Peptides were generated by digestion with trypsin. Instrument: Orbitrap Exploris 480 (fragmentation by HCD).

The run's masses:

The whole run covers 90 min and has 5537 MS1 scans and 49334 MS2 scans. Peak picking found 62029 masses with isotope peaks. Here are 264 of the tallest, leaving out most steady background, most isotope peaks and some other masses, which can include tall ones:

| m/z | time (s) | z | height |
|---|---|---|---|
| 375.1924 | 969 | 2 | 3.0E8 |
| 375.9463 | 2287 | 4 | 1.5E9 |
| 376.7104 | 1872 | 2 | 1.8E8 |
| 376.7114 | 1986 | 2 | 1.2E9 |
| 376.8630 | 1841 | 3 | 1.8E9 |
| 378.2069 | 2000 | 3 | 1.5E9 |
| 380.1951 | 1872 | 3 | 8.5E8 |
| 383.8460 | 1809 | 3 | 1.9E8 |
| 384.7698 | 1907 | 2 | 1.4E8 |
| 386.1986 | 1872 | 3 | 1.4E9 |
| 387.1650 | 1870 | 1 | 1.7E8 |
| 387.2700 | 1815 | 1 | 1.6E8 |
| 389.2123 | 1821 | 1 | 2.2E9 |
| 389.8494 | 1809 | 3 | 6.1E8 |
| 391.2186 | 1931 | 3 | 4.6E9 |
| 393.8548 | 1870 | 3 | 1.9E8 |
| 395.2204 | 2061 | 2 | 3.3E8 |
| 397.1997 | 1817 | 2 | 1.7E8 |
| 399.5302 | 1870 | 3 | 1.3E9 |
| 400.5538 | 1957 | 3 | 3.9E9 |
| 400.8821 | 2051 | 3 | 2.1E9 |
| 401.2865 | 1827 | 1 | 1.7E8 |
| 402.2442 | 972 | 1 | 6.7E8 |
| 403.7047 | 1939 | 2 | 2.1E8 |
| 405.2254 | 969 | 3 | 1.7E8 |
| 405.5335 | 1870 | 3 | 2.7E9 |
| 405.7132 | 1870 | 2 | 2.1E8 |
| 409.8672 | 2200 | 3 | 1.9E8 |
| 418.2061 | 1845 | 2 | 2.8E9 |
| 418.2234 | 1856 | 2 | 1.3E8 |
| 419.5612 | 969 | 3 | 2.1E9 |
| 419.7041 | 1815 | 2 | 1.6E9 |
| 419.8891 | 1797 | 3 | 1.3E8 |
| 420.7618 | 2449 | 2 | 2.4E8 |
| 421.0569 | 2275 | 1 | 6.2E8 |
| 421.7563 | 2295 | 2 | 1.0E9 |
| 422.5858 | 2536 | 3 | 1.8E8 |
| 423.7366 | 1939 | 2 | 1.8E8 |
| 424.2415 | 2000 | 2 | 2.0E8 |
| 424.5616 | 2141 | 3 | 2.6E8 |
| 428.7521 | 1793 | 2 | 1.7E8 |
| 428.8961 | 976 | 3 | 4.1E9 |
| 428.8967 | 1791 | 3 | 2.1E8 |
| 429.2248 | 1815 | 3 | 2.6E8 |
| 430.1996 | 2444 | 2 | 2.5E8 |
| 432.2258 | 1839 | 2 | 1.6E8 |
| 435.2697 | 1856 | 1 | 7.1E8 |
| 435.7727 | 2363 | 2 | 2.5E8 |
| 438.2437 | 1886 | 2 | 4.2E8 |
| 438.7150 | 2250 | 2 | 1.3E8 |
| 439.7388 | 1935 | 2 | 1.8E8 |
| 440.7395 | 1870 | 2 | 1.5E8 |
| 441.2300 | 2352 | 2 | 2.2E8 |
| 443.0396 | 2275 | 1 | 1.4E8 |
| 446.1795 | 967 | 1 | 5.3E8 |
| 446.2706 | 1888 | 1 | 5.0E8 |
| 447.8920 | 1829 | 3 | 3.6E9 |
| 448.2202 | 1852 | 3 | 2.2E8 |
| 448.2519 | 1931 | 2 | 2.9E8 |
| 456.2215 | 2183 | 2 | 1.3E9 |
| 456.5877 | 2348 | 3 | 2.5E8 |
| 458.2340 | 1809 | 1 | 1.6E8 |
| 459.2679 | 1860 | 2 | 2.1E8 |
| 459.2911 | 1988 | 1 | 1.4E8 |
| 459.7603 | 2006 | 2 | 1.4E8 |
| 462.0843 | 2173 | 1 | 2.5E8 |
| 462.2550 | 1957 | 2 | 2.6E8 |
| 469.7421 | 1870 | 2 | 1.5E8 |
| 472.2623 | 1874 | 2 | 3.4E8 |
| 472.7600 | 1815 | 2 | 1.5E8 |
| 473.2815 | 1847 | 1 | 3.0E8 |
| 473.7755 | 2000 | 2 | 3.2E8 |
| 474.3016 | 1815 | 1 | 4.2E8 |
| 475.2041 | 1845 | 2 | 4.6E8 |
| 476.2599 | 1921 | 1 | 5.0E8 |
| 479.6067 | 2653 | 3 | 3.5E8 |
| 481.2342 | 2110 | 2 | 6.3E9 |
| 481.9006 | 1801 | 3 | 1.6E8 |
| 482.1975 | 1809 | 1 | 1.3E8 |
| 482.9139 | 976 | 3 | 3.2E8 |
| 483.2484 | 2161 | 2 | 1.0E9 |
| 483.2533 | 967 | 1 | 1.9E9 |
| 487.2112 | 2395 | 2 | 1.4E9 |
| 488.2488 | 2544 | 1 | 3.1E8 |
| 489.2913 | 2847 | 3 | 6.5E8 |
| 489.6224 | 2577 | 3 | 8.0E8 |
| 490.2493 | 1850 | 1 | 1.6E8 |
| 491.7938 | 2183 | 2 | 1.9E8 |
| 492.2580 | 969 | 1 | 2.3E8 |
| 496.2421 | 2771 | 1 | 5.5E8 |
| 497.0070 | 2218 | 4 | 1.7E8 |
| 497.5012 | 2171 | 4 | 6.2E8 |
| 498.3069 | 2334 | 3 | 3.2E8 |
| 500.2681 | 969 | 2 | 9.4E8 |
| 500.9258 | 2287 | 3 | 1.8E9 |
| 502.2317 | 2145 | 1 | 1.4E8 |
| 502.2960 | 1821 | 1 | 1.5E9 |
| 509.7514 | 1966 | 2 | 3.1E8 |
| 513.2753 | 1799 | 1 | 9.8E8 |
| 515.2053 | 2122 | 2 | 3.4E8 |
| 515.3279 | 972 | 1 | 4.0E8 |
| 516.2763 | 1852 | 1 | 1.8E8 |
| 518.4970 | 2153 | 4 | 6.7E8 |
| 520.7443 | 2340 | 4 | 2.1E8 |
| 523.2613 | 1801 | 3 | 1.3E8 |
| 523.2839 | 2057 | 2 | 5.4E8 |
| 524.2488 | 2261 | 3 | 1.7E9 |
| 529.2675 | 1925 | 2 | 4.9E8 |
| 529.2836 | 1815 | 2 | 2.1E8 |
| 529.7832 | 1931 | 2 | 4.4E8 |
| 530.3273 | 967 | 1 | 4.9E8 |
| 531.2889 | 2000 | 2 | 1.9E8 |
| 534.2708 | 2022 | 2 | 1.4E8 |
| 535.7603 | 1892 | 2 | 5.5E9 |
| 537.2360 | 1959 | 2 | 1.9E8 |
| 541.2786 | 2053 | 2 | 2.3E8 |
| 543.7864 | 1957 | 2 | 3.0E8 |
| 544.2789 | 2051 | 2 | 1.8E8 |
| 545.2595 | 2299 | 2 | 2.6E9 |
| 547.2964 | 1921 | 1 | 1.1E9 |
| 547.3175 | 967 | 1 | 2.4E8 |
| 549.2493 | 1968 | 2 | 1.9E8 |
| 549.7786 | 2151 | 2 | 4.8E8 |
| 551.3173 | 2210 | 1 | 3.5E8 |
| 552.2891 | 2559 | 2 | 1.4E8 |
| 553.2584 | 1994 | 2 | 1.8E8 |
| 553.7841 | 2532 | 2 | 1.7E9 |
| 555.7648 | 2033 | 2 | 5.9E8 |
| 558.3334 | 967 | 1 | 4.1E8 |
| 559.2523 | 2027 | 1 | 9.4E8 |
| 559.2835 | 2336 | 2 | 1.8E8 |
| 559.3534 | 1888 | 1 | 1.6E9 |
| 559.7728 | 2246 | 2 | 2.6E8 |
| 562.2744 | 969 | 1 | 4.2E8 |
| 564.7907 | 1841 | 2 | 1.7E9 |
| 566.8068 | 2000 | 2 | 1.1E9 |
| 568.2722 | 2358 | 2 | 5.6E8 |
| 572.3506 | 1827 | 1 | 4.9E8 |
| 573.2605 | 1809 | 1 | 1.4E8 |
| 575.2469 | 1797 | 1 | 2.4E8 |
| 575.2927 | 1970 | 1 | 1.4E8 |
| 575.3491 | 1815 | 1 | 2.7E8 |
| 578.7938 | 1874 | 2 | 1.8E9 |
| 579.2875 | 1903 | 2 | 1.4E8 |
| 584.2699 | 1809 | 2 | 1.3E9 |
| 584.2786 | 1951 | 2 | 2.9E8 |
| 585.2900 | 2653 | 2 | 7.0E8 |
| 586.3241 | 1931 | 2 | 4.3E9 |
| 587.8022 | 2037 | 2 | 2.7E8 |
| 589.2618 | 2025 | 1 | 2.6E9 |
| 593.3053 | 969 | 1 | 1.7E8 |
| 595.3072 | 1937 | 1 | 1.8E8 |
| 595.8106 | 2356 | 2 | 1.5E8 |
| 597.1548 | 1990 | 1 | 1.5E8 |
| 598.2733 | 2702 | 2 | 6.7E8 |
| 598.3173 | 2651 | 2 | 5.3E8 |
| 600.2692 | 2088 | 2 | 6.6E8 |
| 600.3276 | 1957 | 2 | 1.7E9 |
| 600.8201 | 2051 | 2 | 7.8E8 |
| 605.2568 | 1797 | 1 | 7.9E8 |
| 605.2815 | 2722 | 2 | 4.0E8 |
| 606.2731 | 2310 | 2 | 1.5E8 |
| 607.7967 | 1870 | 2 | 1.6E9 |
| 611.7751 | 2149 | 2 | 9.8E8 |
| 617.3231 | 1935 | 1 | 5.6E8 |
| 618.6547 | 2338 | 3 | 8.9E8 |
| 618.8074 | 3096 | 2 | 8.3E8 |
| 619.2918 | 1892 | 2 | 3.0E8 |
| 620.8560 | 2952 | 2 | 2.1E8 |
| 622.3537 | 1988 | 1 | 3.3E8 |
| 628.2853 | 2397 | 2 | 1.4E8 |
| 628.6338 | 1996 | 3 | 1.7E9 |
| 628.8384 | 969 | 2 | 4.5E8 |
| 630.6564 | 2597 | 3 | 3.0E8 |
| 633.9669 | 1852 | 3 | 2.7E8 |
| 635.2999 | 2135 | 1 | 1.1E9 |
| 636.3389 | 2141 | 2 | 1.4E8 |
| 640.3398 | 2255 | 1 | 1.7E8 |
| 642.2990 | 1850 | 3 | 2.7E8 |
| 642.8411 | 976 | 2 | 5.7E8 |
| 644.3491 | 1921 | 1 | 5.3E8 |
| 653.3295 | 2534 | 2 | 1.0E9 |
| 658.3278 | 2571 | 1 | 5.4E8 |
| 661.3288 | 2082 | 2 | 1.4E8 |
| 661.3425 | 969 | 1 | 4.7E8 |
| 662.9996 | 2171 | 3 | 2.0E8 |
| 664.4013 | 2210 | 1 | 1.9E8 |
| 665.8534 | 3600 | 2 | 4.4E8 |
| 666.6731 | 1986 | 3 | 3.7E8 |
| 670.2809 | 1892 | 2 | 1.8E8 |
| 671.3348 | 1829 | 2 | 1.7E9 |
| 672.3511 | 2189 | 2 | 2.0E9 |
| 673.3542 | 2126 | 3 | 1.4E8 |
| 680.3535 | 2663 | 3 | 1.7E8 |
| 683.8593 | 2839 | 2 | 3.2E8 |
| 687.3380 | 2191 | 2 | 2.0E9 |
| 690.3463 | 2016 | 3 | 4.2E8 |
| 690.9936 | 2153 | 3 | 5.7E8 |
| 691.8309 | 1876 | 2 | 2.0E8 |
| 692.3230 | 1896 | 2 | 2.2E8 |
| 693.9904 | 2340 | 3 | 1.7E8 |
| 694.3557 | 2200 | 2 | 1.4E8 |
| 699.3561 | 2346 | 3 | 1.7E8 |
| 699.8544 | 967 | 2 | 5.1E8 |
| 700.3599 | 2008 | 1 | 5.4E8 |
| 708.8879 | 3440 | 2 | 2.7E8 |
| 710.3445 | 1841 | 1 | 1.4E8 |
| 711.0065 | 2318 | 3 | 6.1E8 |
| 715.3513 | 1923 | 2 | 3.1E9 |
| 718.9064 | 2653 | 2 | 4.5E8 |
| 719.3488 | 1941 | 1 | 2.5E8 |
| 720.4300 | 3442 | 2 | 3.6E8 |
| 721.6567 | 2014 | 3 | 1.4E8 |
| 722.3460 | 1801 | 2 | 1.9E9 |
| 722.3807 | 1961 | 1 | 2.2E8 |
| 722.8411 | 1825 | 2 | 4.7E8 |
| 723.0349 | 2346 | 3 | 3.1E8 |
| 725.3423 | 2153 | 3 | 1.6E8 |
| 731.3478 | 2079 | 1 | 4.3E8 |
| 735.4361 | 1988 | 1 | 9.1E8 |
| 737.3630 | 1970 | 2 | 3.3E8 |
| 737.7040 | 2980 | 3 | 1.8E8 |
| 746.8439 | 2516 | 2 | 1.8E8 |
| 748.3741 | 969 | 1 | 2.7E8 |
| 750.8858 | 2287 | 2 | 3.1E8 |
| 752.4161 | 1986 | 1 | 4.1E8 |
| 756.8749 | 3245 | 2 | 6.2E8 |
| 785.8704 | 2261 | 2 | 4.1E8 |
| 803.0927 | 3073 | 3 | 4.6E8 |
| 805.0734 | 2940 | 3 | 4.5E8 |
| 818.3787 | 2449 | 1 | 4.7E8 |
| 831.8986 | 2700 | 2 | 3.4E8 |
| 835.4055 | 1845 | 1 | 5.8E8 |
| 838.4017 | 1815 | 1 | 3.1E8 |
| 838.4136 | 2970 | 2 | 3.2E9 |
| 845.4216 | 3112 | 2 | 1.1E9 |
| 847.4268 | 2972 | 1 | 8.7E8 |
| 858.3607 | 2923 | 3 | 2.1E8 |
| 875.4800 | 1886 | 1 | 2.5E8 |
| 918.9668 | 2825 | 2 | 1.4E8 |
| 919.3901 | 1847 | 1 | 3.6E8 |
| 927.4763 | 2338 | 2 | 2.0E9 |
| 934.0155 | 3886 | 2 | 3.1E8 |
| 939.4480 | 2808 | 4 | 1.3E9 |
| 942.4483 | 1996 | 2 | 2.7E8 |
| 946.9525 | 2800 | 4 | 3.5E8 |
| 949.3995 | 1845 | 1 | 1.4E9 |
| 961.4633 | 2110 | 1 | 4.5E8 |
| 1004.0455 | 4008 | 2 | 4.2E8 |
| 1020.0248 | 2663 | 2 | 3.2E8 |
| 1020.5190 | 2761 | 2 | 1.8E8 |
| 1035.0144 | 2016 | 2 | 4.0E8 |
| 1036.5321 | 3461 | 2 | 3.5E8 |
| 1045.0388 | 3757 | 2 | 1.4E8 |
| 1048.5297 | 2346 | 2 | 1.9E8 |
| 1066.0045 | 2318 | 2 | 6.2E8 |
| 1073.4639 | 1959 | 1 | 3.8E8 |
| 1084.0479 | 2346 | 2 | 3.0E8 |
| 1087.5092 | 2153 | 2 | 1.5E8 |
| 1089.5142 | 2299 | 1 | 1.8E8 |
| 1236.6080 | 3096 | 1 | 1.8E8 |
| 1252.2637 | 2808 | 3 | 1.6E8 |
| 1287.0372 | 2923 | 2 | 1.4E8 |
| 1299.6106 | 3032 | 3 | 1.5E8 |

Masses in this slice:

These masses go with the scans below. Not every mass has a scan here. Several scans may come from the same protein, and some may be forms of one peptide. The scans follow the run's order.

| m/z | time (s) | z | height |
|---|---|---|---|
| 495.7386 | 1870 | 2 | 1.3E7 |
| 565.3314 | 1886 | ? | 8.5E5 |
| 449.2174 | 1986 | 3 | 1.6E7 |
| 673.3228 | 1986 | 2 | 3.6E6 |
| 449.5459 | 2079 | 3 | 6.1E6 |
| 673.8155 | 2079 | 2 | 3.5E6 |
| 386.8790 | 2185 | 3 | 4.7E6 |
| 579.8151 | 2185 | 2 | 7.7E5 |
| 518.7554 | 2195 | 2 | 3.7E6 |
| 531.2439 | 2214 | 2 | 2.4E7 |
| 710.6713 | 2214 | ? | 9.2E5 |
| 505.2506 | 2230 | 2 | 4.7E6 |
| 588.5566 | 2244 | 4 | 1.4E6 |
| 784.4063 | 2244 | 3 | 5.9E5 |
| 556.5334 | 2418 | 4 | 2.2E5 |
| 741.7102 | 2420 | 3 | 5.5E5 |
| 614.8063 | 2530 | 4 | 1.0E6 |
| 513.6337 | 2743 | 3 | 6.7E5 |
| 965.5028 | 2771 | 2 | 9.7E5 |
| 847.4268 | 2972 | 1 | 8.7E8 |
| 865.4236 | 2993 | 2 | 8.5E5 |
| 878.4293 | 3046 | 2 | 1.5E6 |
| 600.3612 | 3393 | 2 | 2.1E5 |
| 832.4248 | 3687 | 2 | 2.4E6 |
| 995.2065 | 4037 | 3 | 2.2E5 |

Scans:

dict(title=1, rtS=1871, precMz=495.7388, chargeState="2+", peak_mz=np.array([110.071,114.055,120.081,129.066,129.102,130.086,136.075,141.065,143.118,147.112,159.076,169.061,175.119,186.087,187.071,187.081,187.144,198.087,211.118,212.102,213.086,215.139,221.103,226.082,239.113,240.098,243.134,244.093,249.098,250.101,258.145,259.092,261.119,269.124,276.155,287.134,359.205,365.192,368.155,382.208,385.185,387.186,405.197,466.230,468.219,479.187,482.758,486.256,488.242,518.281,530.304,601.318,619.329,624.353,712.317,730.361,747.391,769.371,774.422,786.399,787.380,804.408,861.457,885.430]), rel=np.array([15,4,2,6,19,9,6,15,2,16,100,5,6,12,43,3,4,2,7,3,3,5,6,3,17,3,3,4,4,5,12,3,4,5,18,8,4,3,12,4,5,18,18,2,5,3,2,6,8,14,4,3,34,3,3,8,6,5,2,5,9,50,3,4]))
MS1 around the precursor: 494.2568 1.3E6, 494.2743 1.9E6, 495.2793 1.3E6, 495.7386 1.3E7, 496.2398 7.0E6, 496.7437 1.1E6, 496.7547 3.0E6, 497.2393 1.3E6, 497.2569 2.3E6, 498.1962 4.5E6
Putative peptide: DAGQTIEEK
Posterior probability: 0.99
Source protein: Oleosin (HID58_010846, A0ABQ8DWM6)
Peak assignments: internal-AG (129.066); y1-H2O (129.102); y1-NH3 (130.086); y1 (147.112); a2 (159.076); b2-H2O (169.061); internal-GQ (186.087); b2 (187.071); internal-TI-CO (187.144); internal-TI (215.139); b3-H2O (226.082); internal-IE (243.134); b3 (244.093); y2-H2O (258.145); internal-EE (259.092); internal-GQT-H2O (269.124); y2 (276.155); internal-GQT (287.134); y6-H2O 2+ (365.192); y3-H2O (387.186); y3 (405.197); y4 (518.281); y5-H2O (601.318); y5 (619.329); y6-NH3 (730.361); y6 (747.391); y7-H2O (786.399); y7-NH3 (787.380); y7 (804.408)

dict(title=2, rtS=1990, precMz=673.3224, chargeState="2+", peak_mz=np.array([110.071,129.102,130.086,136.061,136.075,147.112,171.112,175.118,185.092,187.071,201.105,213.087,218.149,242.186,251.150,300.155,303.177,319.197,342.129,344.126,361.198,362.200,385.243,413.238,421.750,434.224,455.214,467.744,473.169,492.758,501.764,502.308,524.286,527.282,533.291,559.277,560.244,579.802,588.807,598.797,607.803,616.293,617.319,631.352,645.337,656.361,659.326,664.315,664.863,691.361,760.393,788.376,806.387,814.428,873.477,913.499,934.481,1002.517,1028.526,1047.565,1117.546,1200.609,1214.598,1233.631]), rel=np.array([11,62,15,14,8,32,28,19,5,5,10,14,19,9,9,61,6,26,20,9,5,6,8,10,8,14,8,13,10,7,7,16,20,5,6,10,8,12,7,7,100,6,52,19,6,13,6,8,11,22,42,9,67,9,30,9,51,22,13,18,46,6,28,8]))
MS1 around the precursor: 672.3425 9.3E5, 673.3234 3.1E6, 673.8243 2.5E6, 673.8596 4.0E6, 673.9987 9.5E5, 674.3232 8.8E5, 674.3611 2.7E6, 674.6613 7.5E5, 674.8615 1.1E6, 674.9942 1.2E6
Putative peptide: MPDELEEAKQR
Posterior probability: 0.99
Source protein: Oleosin (HID58_010846, A0ABQ8DWM6)
Peak assignments: y1 (175.118); a2 (201.105); y2 (303.177); internal-PDE (342.129); b3 (344.126); internal-PDEL (455.214); b4 (473.169); y8-H2O 2+ (492.758); y8 2+ (501.764); y4 (502.308); y9 2+ (559.277); y10-H2O 2+ (598.797); y10 2+ (607.803); y5 (631.352); precursor-H2O 2+ (664.315); y6 (760.393); y7 (873.477); y8 (1002.517); y9 (1117.546); y10 (1214.598)
Probably co-isolated: IGELKDSAVDTAK, 2+, precursor 673.86. Ions: y1 (147.112); b2 (171.112); y2 (218.149); b3 (300.155); y3 (319.197); b4 (413.238); y4 (434.224); y5 (533.291); b6 (656.361); y7 (691.361); y8 (806.387); b8 (814.428); b9 (913.499); y9 (934.481); b10 (1028.526); y10 (1047.565); b12 (1200.609); y12 (1233.631)

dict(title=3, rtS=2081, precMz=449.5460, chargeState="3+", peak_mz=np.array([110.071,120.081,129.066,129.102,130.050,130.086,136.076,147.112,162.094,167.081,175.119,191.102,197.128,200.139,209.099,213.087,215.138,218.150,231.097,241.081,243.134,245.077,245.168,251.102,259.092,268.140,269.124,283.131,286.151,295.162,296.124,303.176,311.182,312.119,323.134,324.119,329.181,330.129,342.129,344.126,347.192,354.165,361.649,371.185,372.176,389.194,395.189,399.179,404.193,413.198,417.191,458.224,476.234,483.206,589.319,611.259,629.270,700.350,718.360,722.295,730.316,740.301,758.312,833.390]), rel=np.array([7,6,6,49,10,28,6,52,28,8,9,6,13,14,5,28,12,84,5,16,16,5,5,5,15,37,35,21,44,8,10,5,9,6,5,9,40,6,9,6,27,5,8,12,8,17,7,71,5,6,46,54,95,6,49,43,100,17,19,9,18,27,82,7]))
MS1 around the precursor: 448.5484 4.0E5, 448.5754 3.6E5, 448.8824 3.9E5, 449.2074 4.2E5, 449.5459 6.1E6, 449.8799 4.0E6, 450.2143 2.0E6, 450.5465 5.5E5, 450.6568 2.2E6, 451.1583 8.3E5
Putative peptide: ERMPDELEEAK
Posterior probability: 0.99
Source protein: Oleosin (HID58_010846, A0ABQ8DWM6)
Peak assignments: y1-H2O (129.102); y1-NH3 (130.086); y1 (147.112); y2-H2O (200.139); b3 2+ (209.099); internal-PD (213.087); internal-EL-CO (215.138); y2 (218.150); internal-EE-CO (231.097); internal-EE-H2O (241.081); internal-EL (243.134); internal-DE (245.077); internal-EE (259.092); b2-H2O (268.140); b2-NH3 (269.124); b2 (286.151); y5 2+ (295.162); internal-EEA-H2O (312.119); internal-PDE-H2O (324.119); y3-H2O (329.181); internal-EEA (330.129); internal-PDE (342.129); internal-MPD (344.126); y3 (347.192); internal-ELE-H2O (354.165); internal-ELE (372.176); a3 (389.194); b3-H2O (399.179); b3 (417.191); y4-H2O (458.224); y4 (476.234); y5 (589.319); b5-H2O (611.259); b5 (629.270); y6-H2O (700.350); y6 (718.360); a6 (730.316); b6-H2O (740.301); b6 (758.312); y7 (833.390)

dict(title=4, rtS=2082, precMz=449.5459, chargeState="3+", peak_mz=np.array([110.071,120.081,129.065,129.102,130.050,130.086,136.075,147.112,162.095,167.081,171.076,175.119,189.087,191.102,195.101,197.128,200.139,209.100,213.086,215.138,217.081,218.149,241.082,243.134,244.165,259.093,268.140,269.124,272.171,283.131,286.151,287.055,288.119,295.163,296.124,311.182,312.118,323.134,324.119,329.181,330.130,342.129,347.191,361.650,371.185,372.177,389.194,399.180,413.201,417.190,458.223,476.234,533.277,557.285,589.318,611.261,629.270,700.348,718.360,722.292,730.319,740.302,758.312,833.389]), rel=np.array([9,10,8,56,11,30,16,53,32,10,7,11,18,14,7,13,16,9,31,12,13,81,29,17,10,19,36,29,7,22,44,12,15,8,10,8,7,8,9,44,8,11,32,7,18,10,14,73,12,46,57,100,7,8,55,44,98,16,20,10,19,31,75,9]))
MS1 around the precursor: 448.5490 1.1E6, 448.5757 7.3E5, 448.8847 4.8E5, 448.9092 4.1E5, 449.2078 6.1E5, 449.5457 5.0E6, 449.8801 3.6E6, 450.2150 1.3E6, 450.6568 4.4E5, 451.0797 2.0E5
The same precursor as scan 3 and at about the same time. The peaks in common include that scan's y1, y2, y3, y4, y5, y5 2+, y6 and y7.
Putative peptide: ERMPDELEEAK
Posterior probability: 0.99
Source protein: Oleosin (HID58_010846, A0ABQ8DWM6)
Peak assignments: y1-H2O (129.102); y1-NH3 (130.086); y1 (147.112); y2-H2O (200.139); b3 2+ (209.100); internal-PD (213.086); internal-EL-CO (215.138); y2 (218.149); internal-EE-H2O (241.082); internal-EL (243.134); internal-EE (259.093); b2-H2O (268.140); b2-NH3 (269.124); b2 (286.151); y5 2+ (295.163); internal-EEA-H2O (312.118); internal-PDE-H2O (324.119); y3-H2O (329.181); internal-EEA (330.130); internal-PDE (342.129); y3 (347.191); internal-ELE (372.177); a3 (389.194); b3-H2O (399.180); b3 (417.190); y4-H2O (458.223); y4 (476.234); y5 (589.318); b5-H2O (611.261); b5 (629.270); y6-H2O (700.348); y6 (718.360); a6 (730.319); b6-H2O (740.302); b6 (758.312); y7 (833.389)

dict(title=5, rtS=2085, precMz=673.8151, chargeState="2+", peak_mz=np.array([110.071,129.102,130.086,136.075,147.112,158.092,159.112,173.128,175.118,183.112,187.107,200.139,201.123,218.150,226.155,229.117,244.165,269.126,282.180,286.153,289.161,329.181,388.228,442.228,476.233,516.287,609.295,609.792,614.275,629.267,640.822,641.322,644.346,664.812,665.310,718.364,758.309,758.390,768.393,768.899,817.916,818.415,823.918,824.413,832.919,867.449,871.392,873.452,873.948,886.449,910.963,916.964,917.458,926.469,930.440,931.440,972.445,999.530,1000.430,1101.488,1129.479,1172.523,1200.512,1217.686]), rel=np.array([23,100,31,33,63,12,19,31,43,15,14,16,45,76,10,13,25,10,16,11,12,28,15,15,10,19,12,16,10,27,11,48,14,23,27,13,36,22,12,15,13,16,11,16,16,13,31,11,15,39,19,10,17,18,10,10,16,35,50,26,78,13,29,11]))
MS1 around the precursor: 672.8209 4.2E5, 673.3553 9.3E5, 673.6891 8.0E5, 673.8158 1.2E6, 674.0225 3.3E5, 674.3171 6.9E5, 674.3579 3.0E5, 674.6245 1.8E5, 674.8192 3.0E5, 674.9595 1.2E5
Same neutral mass as scan 4, in a different charge state and at about the same time. Shared peaks include that scan's b2, b5, b6, y1, y2, y4 and y6.
Putative peptide: ERMPDELEEAK
Posterior probability: 0.99
Source protein: Oleosin (HID58_010846, A0ABQ8DWM6)
Peak assignments: y1-H2O (129.102); y1-NH3 (130.086); y1 (147.112); y2-H2O (200.139); y2-NH3 (201.123); y2 (218.150); b2-NH3 (269.126); b2 (286.153); y3-H2O (329.181); y4 (476.233); y10 2+ (609.295); y10 2+ M+1 (609.792); b5 (629.267); precursor-H2O 2+ (664.812); precursor-NH3 2+ (665.310); y6 (718.364); b6 (758.309); b7 (871.392); y8 (930.440); y8 M+1 (931.440); a8 (972.445); b8 (1000.430); a9 (1101.488); b9 (1129.479); a10 (1172.523); b10 (1200.512)

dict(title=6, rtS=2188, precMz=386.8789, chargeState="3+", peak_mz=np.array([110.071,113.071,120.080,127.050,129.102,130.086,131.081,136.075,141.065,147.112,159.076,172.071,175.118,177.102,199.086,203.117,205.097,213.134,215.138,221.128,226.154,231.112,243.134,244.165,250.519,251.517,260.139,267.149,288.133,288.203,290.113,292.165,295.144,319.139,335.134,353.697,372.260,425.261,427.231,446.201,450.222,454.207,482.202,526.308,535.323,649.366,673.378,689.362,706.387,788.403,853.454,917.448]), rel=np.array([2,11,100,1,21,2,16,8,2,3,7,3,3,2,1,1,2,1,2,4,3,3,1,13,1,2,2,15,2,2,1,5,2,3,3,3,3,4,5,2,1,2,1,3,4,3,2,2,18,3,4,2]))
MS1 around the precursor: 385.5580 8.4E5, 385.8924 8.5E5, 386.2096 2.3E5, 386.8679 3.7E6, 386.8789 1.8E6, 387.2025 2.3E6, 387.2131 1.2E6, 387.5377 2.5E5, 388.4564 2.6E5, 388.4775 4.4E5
Putative peptide: KLEDFTHLR
Posterior probability: 0.99
Source protein: Cysteine proteinase inhibitor (HID58_089286, A0ABQ7XYJ4)
Peak assignments: H immonium (110.071); F immonium (120.080); y1 (175.118); y3 2+ (213.134); y2 (288.203); y3 (425.261); y7-H2O 2+ (450.222); y4 (526.308); y5 (673.378); y6 (788.403); y7 (917.448)
Probably co-isolated: GTFFGNYKPK, 3+, precursor 386.87. Ions: y1 (147.112); b2 (159.076); y2 (244.165); y3 (372.260); y4 (535.323); y5 (649.366); y6 (706.387); y7 (853.454)

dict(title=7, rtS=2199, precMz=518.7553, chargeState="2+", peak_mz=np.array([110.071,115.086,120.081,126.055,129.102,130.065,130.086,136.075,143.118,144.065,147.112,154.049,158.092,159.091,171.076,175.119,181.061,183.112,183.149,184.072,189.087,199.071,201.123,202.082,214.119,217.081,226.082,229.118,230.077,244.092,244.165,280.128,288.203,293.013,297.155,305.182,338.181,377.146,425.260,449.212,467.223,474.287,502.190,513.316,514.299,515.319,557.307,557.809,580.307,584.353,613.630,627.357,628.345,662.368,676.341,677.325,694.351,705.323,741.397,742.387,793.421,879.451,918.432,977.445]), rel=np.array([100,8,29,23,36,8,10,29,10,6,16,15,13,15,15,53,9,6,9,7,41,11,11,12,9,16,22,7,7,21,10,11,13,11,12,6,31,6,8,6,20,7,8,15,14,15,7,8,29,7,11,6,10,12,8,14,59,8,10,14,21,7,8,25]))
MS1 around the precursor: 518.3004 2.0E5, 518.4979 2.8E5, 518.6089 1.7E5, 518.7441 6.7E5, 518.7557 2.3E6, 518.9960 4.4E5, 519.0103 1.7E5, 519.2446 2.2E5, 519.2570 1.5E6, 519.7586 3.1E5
Putative peptide: ENVNLEYR
Posterior probability: 0.99
Source protein: Cysteine proteinase inhibitor (HID58_089286, A0ABQ7XYJ4)
Peak assignments: Y immonium (136.075); y1-NH3 (158.092); y1 (175.119); b2-H2O (226.082); b2 (244.092); y2 (338.181); y3-H2O (449.212); y3 (467.223); y4 (580.307); y5-H2O (676.341); y5-NH3 (677.325); y5 (694.351); y6 (793.421)

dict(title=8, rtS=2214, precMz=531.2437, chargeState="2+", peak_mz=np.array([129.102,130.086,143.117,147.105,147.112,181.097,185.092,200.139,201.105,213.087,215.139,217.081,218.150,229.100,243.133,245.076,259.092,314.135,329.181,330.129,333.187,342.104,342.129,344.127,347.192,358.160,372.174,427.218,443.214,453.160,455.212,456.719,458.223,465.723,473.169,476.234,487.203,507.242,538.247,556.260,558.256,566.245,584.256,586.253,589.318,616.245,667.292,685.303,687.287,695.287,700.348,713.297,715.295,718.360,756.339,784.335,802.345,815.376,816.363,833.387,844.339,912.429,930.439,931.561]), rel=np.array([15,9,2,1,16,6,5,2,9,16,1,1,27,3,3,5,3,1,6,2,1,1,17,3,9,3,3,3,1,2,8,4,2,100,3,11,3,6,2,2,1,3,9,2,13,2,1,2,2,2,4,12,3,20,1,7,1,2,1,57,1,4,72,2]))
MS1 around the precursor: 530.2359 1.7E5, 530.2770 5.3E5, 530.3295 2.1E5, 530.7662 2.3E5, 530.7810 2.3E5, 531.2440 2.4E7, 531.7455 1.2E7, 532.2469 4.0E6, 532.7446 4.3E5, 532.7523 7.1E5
Against scan 2, this peptide measures about 284.16 Da lighter. Recurring here: scan 2's b3 and b4. Shifted by that mass: scan 2's y4 to 218.150 (y2 here), y5 to 347.192 (y3 here), y6 to 476.234 (y4 here), y7 to 589.318 (y5 here), y8 to 718.360 (y6 here).
Putative peptide: MPDELEEAK
Posterior probability: 0.99
Source protein: Oleosin (HID58_010846, A0ABQ8DWM6)
Peak assignments: y1-H2O (129.102); y1-NH3 (130.086); y1 (147.112); internal-PD-CO (185.092); y2-H2O (200.139); a2 (201.105); internal-PD (213.087); internal-EL-CO (215.139); internal-DE-CO (217.081); y2 (218.150); b2 (229.100); internal-EL (243.133); internal-DE (245.076); internal-EE (259.092); y3-H2O (329.181); internal-EEA (330.129); internal-PDE (342.129); b3 (344.127); y3 (347.192); internal-DEL (358.160); internal-ELE (372.174); internal-LEEA (443.214); internal-PDEL (455.212); y8-H2O 2+ (456.719); y4-H2O (458.223); y8 2+ (465.723); b4 (473.169); y4 (476.234); internal-DELE (487.203); a5 (558.256); internal-PDELE (584.256); b5 (586.253); y5 (589.318); y6-H2O (700.348); internal-PDELEE (713.297); b6 (715.295); y6 (718.360); y7-H2O (815.376); y7-NH3 (816.363); y7 (833.387); b7 (844.339); y8-H2O (912.429); y8 (930.439)

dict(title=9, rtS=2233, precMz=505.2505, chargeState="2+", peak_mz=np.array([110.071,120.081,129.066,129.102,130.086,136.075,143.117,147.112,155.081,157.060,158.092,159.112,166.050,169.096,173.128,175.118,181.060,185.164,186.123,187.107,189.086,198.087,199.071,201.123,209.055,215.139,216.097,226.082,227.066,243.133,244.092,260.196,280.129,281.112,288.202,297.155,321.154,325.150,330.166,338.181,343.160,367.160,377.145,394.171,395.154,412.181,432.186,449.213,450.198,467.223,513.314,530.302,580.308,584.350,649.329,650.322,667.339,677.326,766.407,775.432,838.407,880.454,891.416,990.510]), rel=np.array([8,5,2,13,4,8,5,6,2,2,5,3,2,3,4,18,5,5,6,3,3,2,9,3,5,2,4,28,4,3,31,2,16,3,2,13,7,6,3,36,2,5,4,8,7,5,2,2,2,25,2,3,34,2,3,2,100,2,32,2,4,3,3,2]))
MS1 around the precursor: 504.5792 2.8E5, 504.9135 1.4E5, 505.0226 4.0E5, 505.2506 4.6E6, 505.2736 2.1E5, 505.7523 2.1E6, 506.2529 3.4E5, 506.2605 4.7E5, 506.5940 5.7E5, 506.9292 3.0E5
Putative peptide: ENVSLEYR
Posterior probability: 0.99
Source protein: a variant or close relative of Cysteine proteinase inhibitor (HID58_089286, A0ABQ7XYJ4)
Peak assignments: Y immonium (136.075); y1-NH3 (158.092); internal-VS-CO (159.112); internal-VS-H2O (169.096); internal-SL-CO (173.128); y1 (175.118); internal-VS (187.107); internal-SL (201.123); internal-LE-CO (215.139); a2 (216.097); b2-H2O (226.082); b2-NH3 (227.066); internal-LE (243.133); b2 (244.092); y2-NH3 (321.154); b3-H2O (325.150); internal-SLE (330.166); y2 (338.181); b3 (343.160); b4-H2O (412.181); y3-H2O (449.213); y3-NH3 (450.198); y3 (467.223); y4 (580.308); y5-H2O (649.329); y5 (667.339); y6 (766.407); y7 (880.454)

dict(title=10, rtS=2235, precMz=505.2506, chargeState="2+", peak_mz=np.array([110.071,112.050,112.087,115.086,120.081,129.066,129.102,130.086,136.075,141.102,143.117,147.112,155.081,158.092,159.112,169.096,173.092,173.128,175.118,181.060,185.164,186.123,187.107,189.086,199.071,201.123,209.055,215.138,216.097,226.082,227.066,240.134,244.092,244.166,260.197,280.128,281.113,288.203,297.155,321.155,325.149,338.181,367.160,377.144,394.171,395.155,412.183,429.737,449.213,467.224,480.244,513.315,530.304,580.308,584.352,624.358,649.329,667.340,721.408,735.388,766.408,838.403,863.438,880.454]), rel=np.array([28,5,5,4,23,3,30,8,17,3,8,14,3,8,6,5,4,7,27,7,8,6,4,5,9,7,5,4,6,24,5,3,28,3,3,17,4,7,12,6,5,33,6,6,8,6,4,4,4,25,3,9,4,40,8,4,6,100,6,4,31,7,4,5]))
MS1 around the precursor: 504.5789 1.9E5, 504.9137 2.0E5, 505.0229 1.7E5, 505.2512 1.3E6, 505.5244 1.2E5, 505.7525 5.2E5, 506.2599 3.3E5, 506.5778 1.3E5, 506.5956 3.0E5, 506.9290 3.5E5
Same precursor as scan 9 and at about the same time. Recurring here: that scan's b2, y1, y2, y3, y4, y5, y6 and y7.
Putative peptide: ENVSLEYR
Posterior probability: 0.99
Source protein: a variant or close relative of Cysteine proteinase inhibitor (HID58_089286, A0ABQ7XYJ4)
Peak assignments: R-NH3 immonium (112.087); Y immonium (136.075); y1-NH3 (158.092); internal-VS-CO (159.112); internal-VS-H2O (169.096); internal-SL-CO (173.128); y1 (175.118); internal-VS (187.107); internal-SL (201.123); a2 (216.097); b2-H2O (226.082); b2-NH3 (227.066); b2 (244.092); y2-NH3 (321.155); b3-H2O (325.149); y2 (338.181); b4-H2O (412.183); y3-H2O (449.213); y3 (467.224); y4 (580.308); y5-H2O (649.329); y5 (667.340); y6 (766.408); y7 (880.454)

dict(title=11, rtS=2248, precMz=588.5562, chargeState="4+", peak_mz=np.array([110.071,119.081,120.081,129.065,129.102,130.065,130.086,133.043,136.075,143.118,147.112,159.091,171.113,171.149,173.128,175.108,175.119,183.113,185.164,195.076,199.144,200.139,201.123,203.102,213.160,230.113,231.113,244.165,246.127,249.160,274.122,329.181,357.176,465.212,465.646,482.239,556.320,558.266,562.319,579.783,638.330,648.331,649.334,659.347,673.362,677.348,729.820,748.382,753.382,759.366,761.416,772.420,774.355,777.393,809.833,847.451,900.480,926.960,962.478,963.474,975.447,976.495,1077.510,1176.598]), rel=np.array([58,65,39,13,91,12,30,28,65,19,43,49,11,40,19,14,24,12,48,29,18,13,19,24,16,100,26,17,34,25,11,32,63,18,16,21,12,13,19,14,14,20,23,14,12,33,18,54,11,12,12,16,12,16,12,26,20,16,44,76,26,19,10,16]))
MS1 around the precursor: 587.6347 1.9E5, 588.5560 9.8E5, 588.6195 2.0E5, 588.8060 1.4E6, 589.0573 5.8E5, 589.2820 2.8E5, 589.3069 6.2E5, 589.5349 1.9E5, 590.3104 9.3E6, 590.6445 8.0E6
Putative peptide: TQVVAGTMHHLTVEVADGETKK
Posterior probability: 0.99
Source protein: Cysteine proteinase inhibitor (HID58_089286, A0ABQ7XYJ4)
Peak assignments: H immonium (110.071); y1-H2O (129.102); y1-NH3 (130.086); y1 (147.112); b2 (230.113); b3 (329.181); y5 (562.319); b11-NH3 2+ (579.783); y6 (677.348); y7 (748.382); y8 (847.451); y17 2+ (926.960); y18 2+ (962.478); y9 (976.495); y11 (1176.598)

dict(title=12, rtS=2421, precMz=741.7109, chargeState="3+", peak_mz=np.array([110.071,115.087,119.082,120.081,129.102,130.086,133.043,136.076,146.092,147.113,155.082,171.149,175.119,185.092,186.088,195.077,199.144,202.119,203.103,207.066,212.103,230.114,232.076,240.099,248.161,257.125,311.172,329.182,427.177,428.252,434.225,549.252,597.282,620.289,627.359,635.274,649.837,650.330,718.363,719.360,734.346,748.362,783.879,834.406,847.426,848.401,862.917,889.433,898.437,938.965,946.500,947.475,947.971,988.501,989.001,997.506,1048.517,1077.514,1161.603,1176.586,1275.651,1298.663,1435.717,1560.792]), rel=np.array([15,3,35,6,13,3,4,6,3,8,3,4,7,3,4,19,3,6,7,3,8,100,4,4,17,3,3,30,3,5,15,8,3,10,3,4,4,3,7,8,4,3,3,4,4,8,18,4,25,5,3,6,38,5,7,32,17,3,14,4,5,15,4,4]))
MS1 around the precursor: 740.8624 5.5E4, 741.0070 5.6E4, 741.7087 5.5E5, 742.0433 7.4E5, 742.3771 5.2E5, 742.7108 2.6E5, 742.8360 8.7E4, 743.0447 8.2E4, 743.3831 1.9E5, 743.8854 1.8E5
Relative to scan 11, this peptide measures about 128.08 Da lighter. The peaks in common include scan 11's b2, b3 and y1. Moved by the same mass: that scan's y5 to 434.225 (y4 here), y6 to 549.252 (y5 here), y7 to 620.289 (y6 here), y8 to 719.360 (y7 here), y9 to 848.401 (y8 here).
Putative peptide: TQVVAGTMHHLTVEVADGETK
Posterior probability: 0.90
Source protein: Cysteine proteinase inhibitor (HID58_089286, A0ABQ7XYJ4)
Peak assignments: H immonium (110.071); y1-H2O (129.102); y1-NH3 (130.086); y1 (147.113); internal-VV-CO (171.149); internal-VV (199.144); a2 (202.119); b2-H2O (212.103); b2 (230.114); y2 (248.161); b3-H2O (311.172); b3 (329.182); internal-GTMH (427.177); b4 (428.252); y4 (434.225); y5 (549.252); y6 (620.289); y12 2+ (649.837); y13 2+ (718.363); y7 (719.360); y14 2+ (783.879); y15 2+ (834.406); y8 (848.401); y16 2+ (862.917); y17-H2O 2+ (889.433); y17 2+ (898.437); y18-H2O 2+ (938.965); y9 (947.475); y18 2+ (947.971); y19-H2O 2+ (988.501); y19-NH3 2+ (989.001); y19 2+ (997.506); y10 (1048.517); y11 (1161.603); y12 (1298.663); y13 (1435.717)

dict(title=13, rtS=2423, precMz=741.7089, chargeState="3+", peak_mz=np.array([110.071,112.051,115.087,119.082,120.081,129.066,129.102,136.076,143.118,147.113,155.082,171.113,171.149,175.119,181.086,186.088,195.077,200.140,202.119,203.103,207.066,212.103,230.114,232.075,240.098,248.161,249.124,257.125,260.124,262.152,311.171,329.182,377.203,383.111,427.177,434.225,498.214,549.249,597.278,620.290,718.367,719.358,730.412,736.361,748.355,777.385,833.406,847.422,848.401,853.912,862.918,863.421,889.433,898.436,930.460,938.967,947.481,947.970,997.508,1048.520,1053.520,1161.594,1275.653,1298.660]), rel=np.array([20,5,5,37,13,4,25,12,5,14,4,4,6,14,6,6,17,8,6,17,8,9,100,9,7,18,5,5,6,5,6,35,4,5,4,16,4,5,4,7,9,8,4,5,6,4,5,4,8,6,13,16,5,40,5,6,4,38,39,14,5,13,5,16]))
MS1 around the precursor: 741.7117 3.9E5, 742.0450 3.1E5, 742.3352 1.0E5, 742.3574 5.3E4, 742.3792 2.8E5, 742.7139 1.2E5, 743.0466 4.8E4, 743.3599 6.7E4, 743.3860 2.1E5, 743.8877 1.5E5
Same precursor as scan 12 and at about the same time. The peaks in common include that scan's y10, y11, y12, y13 2+, y16 2+, y17 2+, y18 2+ and y19 2+.
Putative peptide: TQVVAGTMHHLTVEVADGETK
Posterior probability: 0.99
Source protein: Cysteine proteinase inhibitor (HID58_089286, A0ABQ7XYJ4)
Peak assignments: H immonium (110.071); internal-AG (129.066); y1-H2O (129.102); internal-VA-CO (143.118); y1 (147.113); internal-VA (171.113); a2 (202.119); b2-H2O (212.103); b2 (230.114); y2 (248.161); b3-H2O (311.171); b3 (329.182); y3 (377.203); internal-GTMH (427.177); y4 (434.225); y5 (549.249); y6 (620.290); y13 2+ (718.367); y7 (719.358); y8 (848.401); y16-H2O 2+ (853.912); y16 2+ (862.918); y16 2+ M+1 (863.421); y17-H2O 2+ (889.433); y17 2+ (898.436); y18-H2O 2+ (938.967); y18 2+ (947.970); y19 2+ (997.508); y10 (1048.520); y11 (1161.594); y12 (1298.660)

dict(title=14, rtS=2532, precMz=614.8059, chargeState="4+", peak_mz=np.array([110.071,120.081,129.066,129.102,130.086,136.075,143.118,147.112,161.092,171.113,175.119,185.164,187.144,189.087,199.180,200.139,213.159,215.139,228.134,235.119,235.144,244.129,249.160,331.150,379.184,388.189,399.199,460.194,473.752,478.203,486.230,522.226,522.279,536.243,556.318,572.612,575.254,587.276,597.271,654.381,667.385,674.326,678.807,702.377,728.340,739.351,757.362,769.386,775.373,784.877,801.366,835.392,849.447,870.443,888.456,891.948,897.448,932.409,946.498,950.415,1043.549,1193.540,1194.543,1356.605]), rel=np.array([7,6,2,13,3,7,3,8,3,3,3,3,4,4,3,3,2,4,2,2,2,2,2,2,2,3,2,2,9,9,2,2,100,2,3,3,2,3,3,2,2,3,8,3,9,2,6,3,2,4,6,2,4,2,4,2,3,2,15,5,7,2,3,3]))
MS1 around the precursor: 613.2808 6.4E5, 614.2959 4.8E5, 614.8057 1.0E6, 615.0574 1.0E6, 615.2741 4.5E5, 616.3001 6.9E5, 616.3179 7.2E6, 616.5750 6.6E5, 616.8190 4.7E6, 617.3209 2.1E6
Putative peptide: HPNEPVTLIVYDKDTFTSHDK
Posterior probability: 0.99
Source protein: C2 domain-containing protein (HID58_027567, A0ABQ8CS47)
Peak assignments: H immonium (110.071); F immonium (120.081); y1-H2O (129.102); y1-NH3 (130.086); Y immonium (136.075); y1 (147.112); b2 (235.119); y2-H2O (244.129); b3-H2O (331.150); b7-H2O 2+ (379.184); b7 2+ (388.189); y3 (399.199); b4-H2O (460.194); b4 (478.203); y4 (486.230); b5 (575.254); y5 (587.276); y10 2+ (597.271); b6 (674.326); y11 2+ (678.807); y12 2+ (728.340); b7-H2O (757.362); b7 (775.373); y13 2+ (784.877); y7 (835.392); b8-H2O (870.443); b8 (888.456); y15 2+ (891.948); y8-H2O (932.409); y8 (950.415); y10 (1193.540); y10 M+1 (1194.543); y11 (1356.605)

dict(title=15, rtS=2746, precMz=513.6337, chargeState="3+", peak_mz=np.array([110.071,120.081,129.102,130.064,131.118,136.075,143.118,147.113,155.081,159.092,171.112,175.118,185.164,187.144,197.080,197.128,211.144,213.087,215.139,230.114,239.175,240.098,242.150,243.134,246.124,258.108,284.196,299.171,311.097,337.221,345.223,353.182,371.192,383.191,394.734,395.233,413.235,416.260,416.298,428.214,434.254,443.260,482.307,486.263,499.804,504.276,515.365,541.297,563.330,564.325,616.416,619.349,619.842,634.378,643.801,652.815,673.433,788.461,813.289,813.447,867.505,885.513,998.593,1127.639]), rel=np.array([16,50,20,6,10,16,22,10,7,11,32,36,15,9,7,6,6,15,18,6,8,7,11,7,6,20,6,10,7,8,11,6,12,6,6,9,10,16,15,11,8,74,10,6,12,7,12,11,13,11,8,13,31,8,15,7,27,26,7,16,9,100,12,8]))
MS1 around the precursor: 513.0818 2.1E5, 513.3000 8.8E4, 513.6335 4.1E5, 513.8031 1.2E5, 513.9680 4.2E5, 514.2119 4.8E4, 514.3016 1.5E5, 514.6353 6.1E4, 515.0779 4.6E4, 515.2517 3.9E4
Putative peptide: LGLQELPDGTVIKR
Posterior probability: 0.99
Source protein: C2 domain-containing protein (HID58_027567, A0ABQ8CS47)
Peak assignments: a2 (143.118); b2 (171.112); y1 (175.118); internal-LP (211.144); internal-PD (213.087); internal-EL-CO (215.139); internal-QE-CO (230.114); internal-QE-H2O (240.098); internal-LQ (242.150); internal-EL (243.134); internal-QE (258.108); b3 (284.196); internal-GLQ (299.171); y6 2+ (337.221); internal-LQE-H2O (353.182); internal-LQE (371.192); internal-LPDG (383.191); y7 2+ (394.734); y3 (416.298); internal-GLQE (428.214); y8-H2O 2+ (434.254); y8 2+ (443.260); y9 2+ (499.804); y4 (515.365); b5 (541.297); y10 2+ (564.325); y5 (616.416); y11-H2O 2+ (619.349); y11-NH3 2+ (619.842); y6 (673.433); y7 (788.461); y8-H2O (867.505); y8 (885.513); y9 (998.593); y10 (1127.639)

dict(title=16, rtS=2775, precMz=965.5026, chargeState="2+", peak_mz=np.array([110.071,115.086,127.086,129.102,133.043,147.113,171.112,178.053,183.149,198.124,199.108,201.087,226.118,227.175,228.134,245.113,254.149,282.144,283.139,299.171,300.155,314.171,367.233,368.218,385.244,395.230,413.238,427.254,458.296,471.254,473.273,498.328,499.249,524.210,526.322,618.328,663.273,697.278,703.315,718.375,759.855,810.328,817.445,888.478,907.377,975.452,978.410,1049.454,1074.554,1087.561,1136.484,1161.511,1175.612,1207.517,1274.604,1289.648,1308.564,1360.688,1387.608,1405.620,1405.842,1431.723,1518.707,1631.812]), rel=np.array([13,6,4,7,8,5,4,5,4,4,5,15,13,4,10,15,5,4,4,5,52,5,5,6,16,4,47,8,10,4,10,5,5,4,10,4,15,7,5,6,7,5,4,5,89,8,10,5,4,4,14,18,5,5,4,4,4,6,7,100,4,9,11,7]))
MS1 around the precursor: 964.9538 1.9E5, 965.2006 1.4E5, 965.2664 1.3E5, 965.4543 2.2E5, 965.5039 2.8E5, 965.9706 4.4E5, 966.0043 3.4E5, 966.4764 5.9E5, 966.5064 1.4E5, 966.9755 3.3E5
Putative peptide: VQASIAANTWAVSGTPQTK
Posterior probability: 0.90
Source protein: Nascent polypeptide-associated complex subunit beta (HID58_027705, A0ABQ8CSG5)
Peak assignments: y1-H2O (129.102); y1 (147.113); b2 (228.134); b3-NH3 (282.144); b3 (299.171); y4 (473.273); y7 (718.375); y8 (817.445); y9 (888.478); y10 (1074.554); y11 (1175.612); y12 (1289.648); y13 (1360.688); y14 (1431.723)

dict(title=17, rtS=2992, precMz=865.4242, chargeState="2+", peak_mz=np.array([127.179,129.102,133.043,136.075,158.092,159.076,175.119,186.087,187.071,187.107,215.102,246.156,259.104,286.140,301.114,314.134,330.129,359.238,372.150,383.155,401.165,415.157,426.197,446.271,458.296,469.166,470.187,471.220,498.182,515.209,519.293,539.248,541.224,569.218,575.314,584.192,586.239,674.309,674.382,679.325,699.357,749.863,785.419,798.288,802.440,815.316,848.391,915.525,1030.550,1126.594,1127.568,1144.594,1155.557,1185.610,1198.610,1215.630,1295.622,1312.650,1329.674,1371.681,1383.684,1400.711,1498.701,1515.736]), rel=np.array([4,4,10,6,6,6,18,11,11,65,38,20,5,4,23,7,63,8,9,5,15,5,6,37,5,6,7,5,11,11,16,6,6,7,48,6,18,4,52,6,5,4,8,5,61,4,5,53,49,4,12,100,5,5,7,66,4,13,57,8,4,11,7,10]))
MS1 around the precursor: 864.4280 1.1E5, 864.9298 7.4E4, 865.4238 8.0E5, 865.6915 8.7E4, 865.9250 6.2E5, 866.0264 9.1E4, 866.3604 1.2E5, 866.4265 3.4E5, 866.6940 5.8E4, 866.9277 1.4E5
Putative peptide: DVDANANDLQVESLAR
Posterior probability: 0.99
Source protein: Cysteine proteinase inhibitor (HID58_089286, A0ABQ7XYJ4)
Peak assignments: y1-NH3 (158.092); internal-DA-CO (159.076); y1 (175.119); internal-AN (186.087); internal-DA (187.071); a2 (187.107); b2 (215.102); y2 (246.156); internal-VDA (286.140); internal-DAN (301.114); b3 (330.129); y3 (359.238); internal-DANA (372.150); b4-H2O (383.155); b4 (401.165); internal-NAND (415.157); y4 (446.271); internal-NDLQ (471.220); b5-NH3 (498.182); b5 (515.209); b6-NH3 (569.218); y5 (575.314); b6 (586.239); y6 (674.382); y14-NH3 2+ (749.863); y7-NH3 (785.419); b8-NH3 (798.288); y7 (802.440); b8 (815.316); y8 (915.525); y9 (1030.550); y10-NH3 (1127.568); y10 (1144.594); y11-NH3 (1198.610); y11 (1215.630); y12-NH3 (1312.650); y12 (1329.674); y13-NH3 (1383.684); y13 (1400.711); y14-NH3 (1498.701); y14 (1515.736)

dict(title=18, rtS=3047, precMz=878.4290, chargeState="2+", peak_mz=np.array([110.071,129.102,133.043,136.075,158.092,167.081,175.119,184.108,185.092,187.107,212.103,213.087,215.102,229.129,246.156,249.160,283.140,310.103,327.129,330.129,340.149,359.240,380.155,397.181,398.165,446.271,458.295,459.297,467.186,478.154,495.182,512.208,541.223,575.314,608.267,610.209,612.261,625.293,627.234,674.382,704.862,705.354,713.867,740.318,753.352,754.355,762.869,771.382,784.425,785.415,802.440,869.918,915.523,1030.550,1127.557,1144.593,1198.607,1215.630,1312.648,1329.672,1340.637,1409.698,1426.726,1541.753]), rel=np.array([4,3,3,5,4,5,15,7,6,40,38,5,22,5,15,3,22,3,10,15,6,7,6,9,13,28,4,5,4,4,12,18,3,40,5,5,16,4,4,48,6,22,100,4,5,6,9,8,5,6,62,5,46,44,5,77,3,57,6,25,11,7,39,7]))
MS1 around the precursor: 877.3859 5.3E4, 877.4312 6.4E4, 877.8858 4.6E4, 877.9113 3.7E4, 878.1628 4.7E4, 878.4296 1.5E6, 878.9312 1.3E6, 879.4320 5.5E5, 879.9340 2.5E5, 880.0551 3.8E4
Putative peptide: DVDPNANDLQVESLAR
Posterior probability: 0.99
Source protein: a variant or close relative of Cysteine proteinase inhibitor (HID58_089286, A0ABQ7XYJ4)
Peak assignments: y1-NH3 (158.092); y1 (175.119); internal-PN-CO (184.108); internal-DP-CO (185.092); a2 (187.107); internal-PN (212.103); internal-DP (213.087); b2 (215.102); y2-NH3 (229.129); y2 (246.156); internal-PNA (283.140); internal-DPN (327.129); b3 (330.129); y3 (359.240); internal-PNAN (397.181); internal-DPNA (398.165); y4 (446.271); internal-PNAND (512.208); b5 (541.223); y5 (575.314); b6 (612.261); internal-PNANDL (625.293); y6 (674.382); y13-H2O 2+ (704.862); y13-NH3 2+ (705.354); y13 2+ (713.867); y14-NH3 2+ (762.869); y14 2+ (771.382); y7-H2O (784.425); y7-NH3 (785.415); y7 (802.440); precursor-NH3 2+ (869.918); y8 (915.523); y9 (1030.550); y10-NH3 (1127.557); y10 (1144.593); y11-NH3 (1198.607); y11 (1215.630); y12-NH3 (1312.648); y12 (1329.672); y13-NH3 (1409.698); y13 (1426.726); y14 (1541.753)

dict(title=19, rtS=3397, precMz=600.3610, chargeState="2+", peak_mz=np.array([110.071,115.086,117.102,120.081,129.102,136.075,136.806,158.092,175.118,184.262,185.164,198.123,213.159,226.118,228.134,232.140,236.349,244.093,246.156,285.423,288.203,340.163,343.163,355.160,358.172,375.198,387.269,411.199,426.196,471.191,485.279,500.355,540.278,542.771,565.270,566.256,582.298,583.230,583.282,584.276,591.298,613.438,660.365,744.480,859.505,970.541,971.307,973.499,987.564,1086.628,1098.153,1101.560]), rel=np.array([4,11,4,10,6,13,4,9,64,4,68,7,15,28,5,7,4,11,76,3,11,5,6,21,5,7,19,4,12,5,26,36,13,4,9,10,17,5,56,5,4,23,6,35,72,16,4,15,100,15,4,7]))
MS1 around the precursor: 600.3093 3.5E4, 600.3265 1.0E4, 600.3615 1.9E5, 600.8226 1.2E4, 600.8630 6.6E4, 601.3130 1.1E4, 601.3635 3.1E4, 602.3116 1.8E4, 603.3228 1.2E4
Putative peptide: IVQDMILVLR
Posterior probability: 0.99
Source protein: C2 domain-containing protein (HID58_027567, A0ABQ8CS47)
Peak assignments: y1-NH3 (158.092); y1 (175.118); a2 (185.164); b2 (213.159); internal-VQ (228.134); internal-QD (244.093); y2 (288.203); internal-VQD (343.163); y3 (387.269); y8-H2O 2+ (485.279); y4 (500.355); y5 (613.438); y6 (744.480); y7 (859.505); y8-NH3 (970.541); y8 (987.564); y9 (1086.628)

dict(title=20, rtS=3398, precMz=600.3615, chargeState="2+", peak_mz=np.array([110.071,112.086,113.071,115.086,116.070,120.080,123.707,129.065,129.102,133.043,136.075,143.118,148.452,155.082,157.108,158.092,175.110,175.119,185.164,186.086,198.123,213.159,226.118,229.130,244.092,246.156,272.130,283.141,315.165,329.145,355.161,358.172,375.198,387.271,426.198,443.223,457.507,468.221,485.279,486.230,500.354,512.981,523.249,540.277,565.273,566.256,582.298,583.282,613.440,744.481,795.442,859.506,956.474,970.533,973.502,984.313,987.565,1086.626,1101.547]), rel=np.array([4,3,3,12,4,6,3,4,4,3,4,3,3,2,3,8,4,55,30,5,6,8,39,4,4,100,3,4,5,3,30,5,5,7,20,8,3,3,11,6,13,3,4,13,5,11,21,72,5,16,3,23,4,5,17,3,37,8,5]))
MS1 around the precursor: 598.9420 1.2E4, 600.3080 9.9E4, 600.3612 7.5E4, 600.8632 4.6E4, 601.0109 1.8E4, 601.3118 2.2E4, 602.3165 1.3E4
The same precursor as scan 19 and at about the same time. Shared peaks include scan 19's y1, y3, y4, y5, y6, y7, y8 and y9.
Putative peptide: IVQDMILVLR
Posterior probability: 0.99
Source protein: C2 domain-containing protein (HID58_027567, A0ABQ8CS47)
Peak assignments: R-NH3 immonium (112.086); y1-H2O (157.108); y1-NH3 (158.092); y1 (175.119); a2 (185.164); b2 (213.159); y3 (387.271); y8-H2O 2+ (485.279); y4 (500.354); y5 (613.440); y6 (744.481); b7-H2O (795.442); y7 (859.506); y8-NH3 (970.533); y8 (987.565); y9 (1086.626)

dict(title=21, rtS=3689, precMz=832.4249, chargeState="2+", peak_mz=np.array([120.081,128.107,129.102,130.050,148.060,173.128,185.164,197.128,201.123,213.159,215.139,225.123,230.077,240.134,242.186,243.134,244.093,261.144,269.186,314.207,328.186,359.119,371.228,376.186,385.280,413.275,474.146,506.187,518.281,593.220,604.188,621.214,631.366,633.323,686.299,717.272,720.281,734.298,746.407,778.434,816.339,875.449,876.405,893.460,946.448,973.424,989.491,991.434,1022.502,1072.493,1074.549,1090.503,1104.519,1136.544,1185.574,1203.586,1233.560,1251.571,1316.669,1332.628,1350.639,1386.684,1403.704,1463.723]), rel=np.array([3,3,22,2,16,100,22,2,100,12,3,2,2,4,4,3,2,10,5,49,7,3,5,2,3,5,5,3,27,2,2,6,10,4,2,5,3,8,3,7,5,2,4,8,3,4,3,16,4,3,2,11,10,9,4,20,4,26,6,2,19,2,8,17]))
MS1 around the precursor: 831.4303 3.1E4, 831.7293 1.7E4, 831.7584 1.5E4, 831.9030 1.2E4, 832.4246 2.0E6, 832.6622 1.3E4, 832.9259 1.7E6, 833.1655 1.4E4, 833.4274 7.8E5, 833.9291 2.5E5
Putative peptide: TVLVDNEDFLKELE
Posterior probability: 0.99
Source protein: Lactoylglutathione lyase (BnaA08g25110D, A0A078G6I2)
Peak assignments: F immonium (120.081); y1-H2O (130.050); y1 (148.060); a2 (173.128); internal-VL-CO (185.164); b2 (201.123); internal-VL (213.159); internal-DN (230.077); internal-LK (242.186); y2-H2O (243.134); internal-NE (244.093); y2 (261.144); b3 (314.207); internal-LVD (328.186); internal-DNE (359.119); internal-LKE (371.228); internal-DFL (376.186); a4 (385.280); b4 (413.275); internal-DNED (474.146); internal-NEDF (506.187); y4 (518.281); y5 (631.366); y6 (778.434); y7-H2O (875.449); y7 (893.460); y8 (1022.502); y9 (1136.544); y10-H2O (1233.560); y10 (1251.571); y11-H2O (1332.628); y11 (1350.639); b12-NH3 (1386.684); b12 (1403.704); y12 (1463.723)

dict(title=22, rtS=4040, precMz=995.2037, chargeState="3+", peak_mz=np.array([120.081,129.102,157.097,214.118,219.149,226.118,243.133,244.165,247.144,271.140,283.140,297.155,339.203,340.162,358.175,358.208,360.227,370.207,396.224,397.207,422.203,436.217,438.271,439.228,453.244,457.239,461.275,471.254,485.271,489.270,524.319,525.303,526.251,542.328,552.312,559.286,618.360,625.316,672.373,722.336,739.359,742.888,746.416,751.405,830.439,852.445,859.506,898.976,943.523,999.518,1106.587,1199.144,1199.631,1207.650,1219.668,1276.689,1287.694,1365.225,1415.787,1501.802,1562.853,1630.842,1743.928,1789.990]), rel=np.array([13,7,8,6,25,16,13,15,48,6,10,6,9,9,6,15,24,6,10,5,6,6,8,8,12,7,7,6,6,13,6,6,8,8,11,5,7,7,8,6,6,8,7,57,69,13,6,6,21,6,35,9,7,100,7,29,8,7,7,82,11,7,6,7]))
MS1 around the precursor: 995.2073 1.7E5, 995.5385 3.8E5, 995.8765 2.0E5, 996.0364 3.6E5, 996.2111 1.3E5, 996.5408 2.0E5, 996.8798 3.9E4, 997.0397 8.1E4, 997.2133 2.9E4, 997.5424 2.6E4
Putative peptide: VGVNSIPGIEEVNIFKDDVVIQFINPK
Posterior probability: 0.99
Source protein: Nascent polypeptide-associated complex subunit beta (HID58_027705, A0ABQ8CSG5)
Peak assignments: F immonium (120.081); a2 (129.102); b2 (157.097); y2 (244.165); internal-GVN (271.140); y3 (358.208); b4 (370.207); internal-PGIE (397.207); b5-H2O (439.228); b5 (457.239); internal-PGIEE (526.251); b6-H2O (552.312); y5 (618.360); internal-PGIEEV (625.316); y6 (746.416); y7 (859.506); y21-NH3 2+ (1199.144); y21 2+ (1207.650); y11 (1287.694); y12 (1415.787); y13 (1562.853); y15 (1789.990)

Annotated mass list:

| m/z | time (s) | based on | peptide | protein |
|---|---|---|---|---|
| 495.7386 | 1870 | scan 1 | DAGQTIEEK | Oleosin (A0ABQ8DWM6) |
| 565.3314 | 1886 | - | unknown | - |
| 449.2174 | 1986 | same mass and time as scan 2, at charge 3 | MPDELEEAKQR | Oleosin (A0ABQ8DWM6) |
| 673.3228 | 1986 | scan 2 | MPDELEEAKQR | Oleosin (A0ABQ8DWM6) |
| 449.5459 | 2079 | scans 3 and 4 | ERMPDELEEAK | Oleosin (A0ABQ8DWM6) |
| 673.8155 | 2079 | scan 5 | ERMPDELEEAK | Oleosin (A0ABQ8DWM6) |
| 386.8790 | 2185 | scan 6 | KLEDFTHLR | Cysteine proteinase inhibitor (A0ABQ7XYJ4) |
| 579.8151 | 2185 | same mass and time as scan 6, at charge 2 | KLEDFTHLR | Cysteine proteinase inhibitor (A0ABQ7XYJ4) |
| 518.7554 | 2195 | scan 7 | ENVNLEYR | Cysteine proteinase inhibitor (A0ABQ7XYJ4) |
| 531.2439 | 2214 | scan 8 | MPDELEEAK | Oleosin (A0ABQ8DWM6) |
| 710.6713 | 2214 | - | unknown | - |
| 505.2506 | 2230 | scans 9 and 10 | ENVSLEYR | a variant or close relative of Cysteine proteinase inhibitor (A0ABQ7XYJ4) |
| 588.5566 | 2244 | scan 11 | TQVVAGTMHHLTVEVADGETKK | Cysteine proteinase inhibitor (A0ABQ7XYJ4) |
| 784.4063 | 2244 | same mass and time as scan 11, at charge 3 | TQVVAGTMHHLTVEVADGETKK | Cysteine proteinase inhibitor (A0ABQ7XYJ4) |
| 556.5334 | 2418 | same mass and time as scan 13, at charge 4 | TQVVAGTMHHLTVEVADGETK | Cysteine proteinase inhibitor (A0ABQ7XYJ4) |
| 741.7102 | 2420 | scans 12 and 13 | TQVVAGTMHHLTVEVADGETK | Cysteine proteinase inhibitor (A0ABQ7XYJ4) |
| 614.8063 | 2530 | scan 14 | HPNEPVTLIVYDKDTFTSHDK | C2 domain-containing protein (A0ABQ8CS47) |
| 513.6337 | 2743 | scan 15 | LGLQELPDGTVIKR | C2 domain-containing protein (A0ABQ8CS47) |
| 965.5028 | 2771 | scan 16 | VQASIAANTWAVSGTPQTK | Nascent polypeptide-associated complex subunit beta (A0ABQ8CSG5) |
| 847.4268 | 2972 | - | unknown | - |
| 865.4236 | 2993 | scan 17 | DVDANANDLQVESLAR | Cysteine proteinase inhibitor (A0ABQ7XYJ4) |
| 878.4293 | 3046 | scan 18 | DVDPNANDLQVESLAR | a variant or close relative of Cysteine proteinase inhibitor (A0ABQ7XYJ4) |
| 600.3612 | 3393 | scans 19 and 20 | IVQDMILVLR | C2 domain-containing protein (A0ABQ8CS47) |
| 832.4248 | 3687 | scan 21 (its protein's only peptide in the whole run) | TVLVDNEDFLKELE | Lactoylglutathione lyase (A0A078G6I2) (rests on one peptide) |
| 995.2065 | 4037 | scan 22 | VGVNSIPGIEEVNIFKDDVVIQFINPK | Nascent polypeptide-associated complex subunit beta (A0ABQ8CSG5) |

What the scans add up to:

- Scans 1, 2, 3, 4, 5 and 8: 4 peptides of Oleosin (HID58_010846, A0ABQ8DWM6). These scans cover residues 719-731 and 745-753 of its 793 residues.
- Scans 6, 7, 9, 10, 11, 12, 13, 17 and 18: 7 peptides of Cysteine proteinase inhibitor (HID58_089286, A0ABQ7XYJ4) or of its close relatives.
- Scans 14, 15, 19 and 20: 3 peptides of C2 domain-containing protein (HID58_027567, A0ABQ8CS47). These scans cover residues 330-350, 367-380 and 402-411 of its 424 residues.
- Scans 16 and 22: 2 peptides of Nascent polypeptide-associated complex subunit beta (HID58_027705, A0ABQ8CSG5). These scans cover residues 944-989 of its 1064 residues.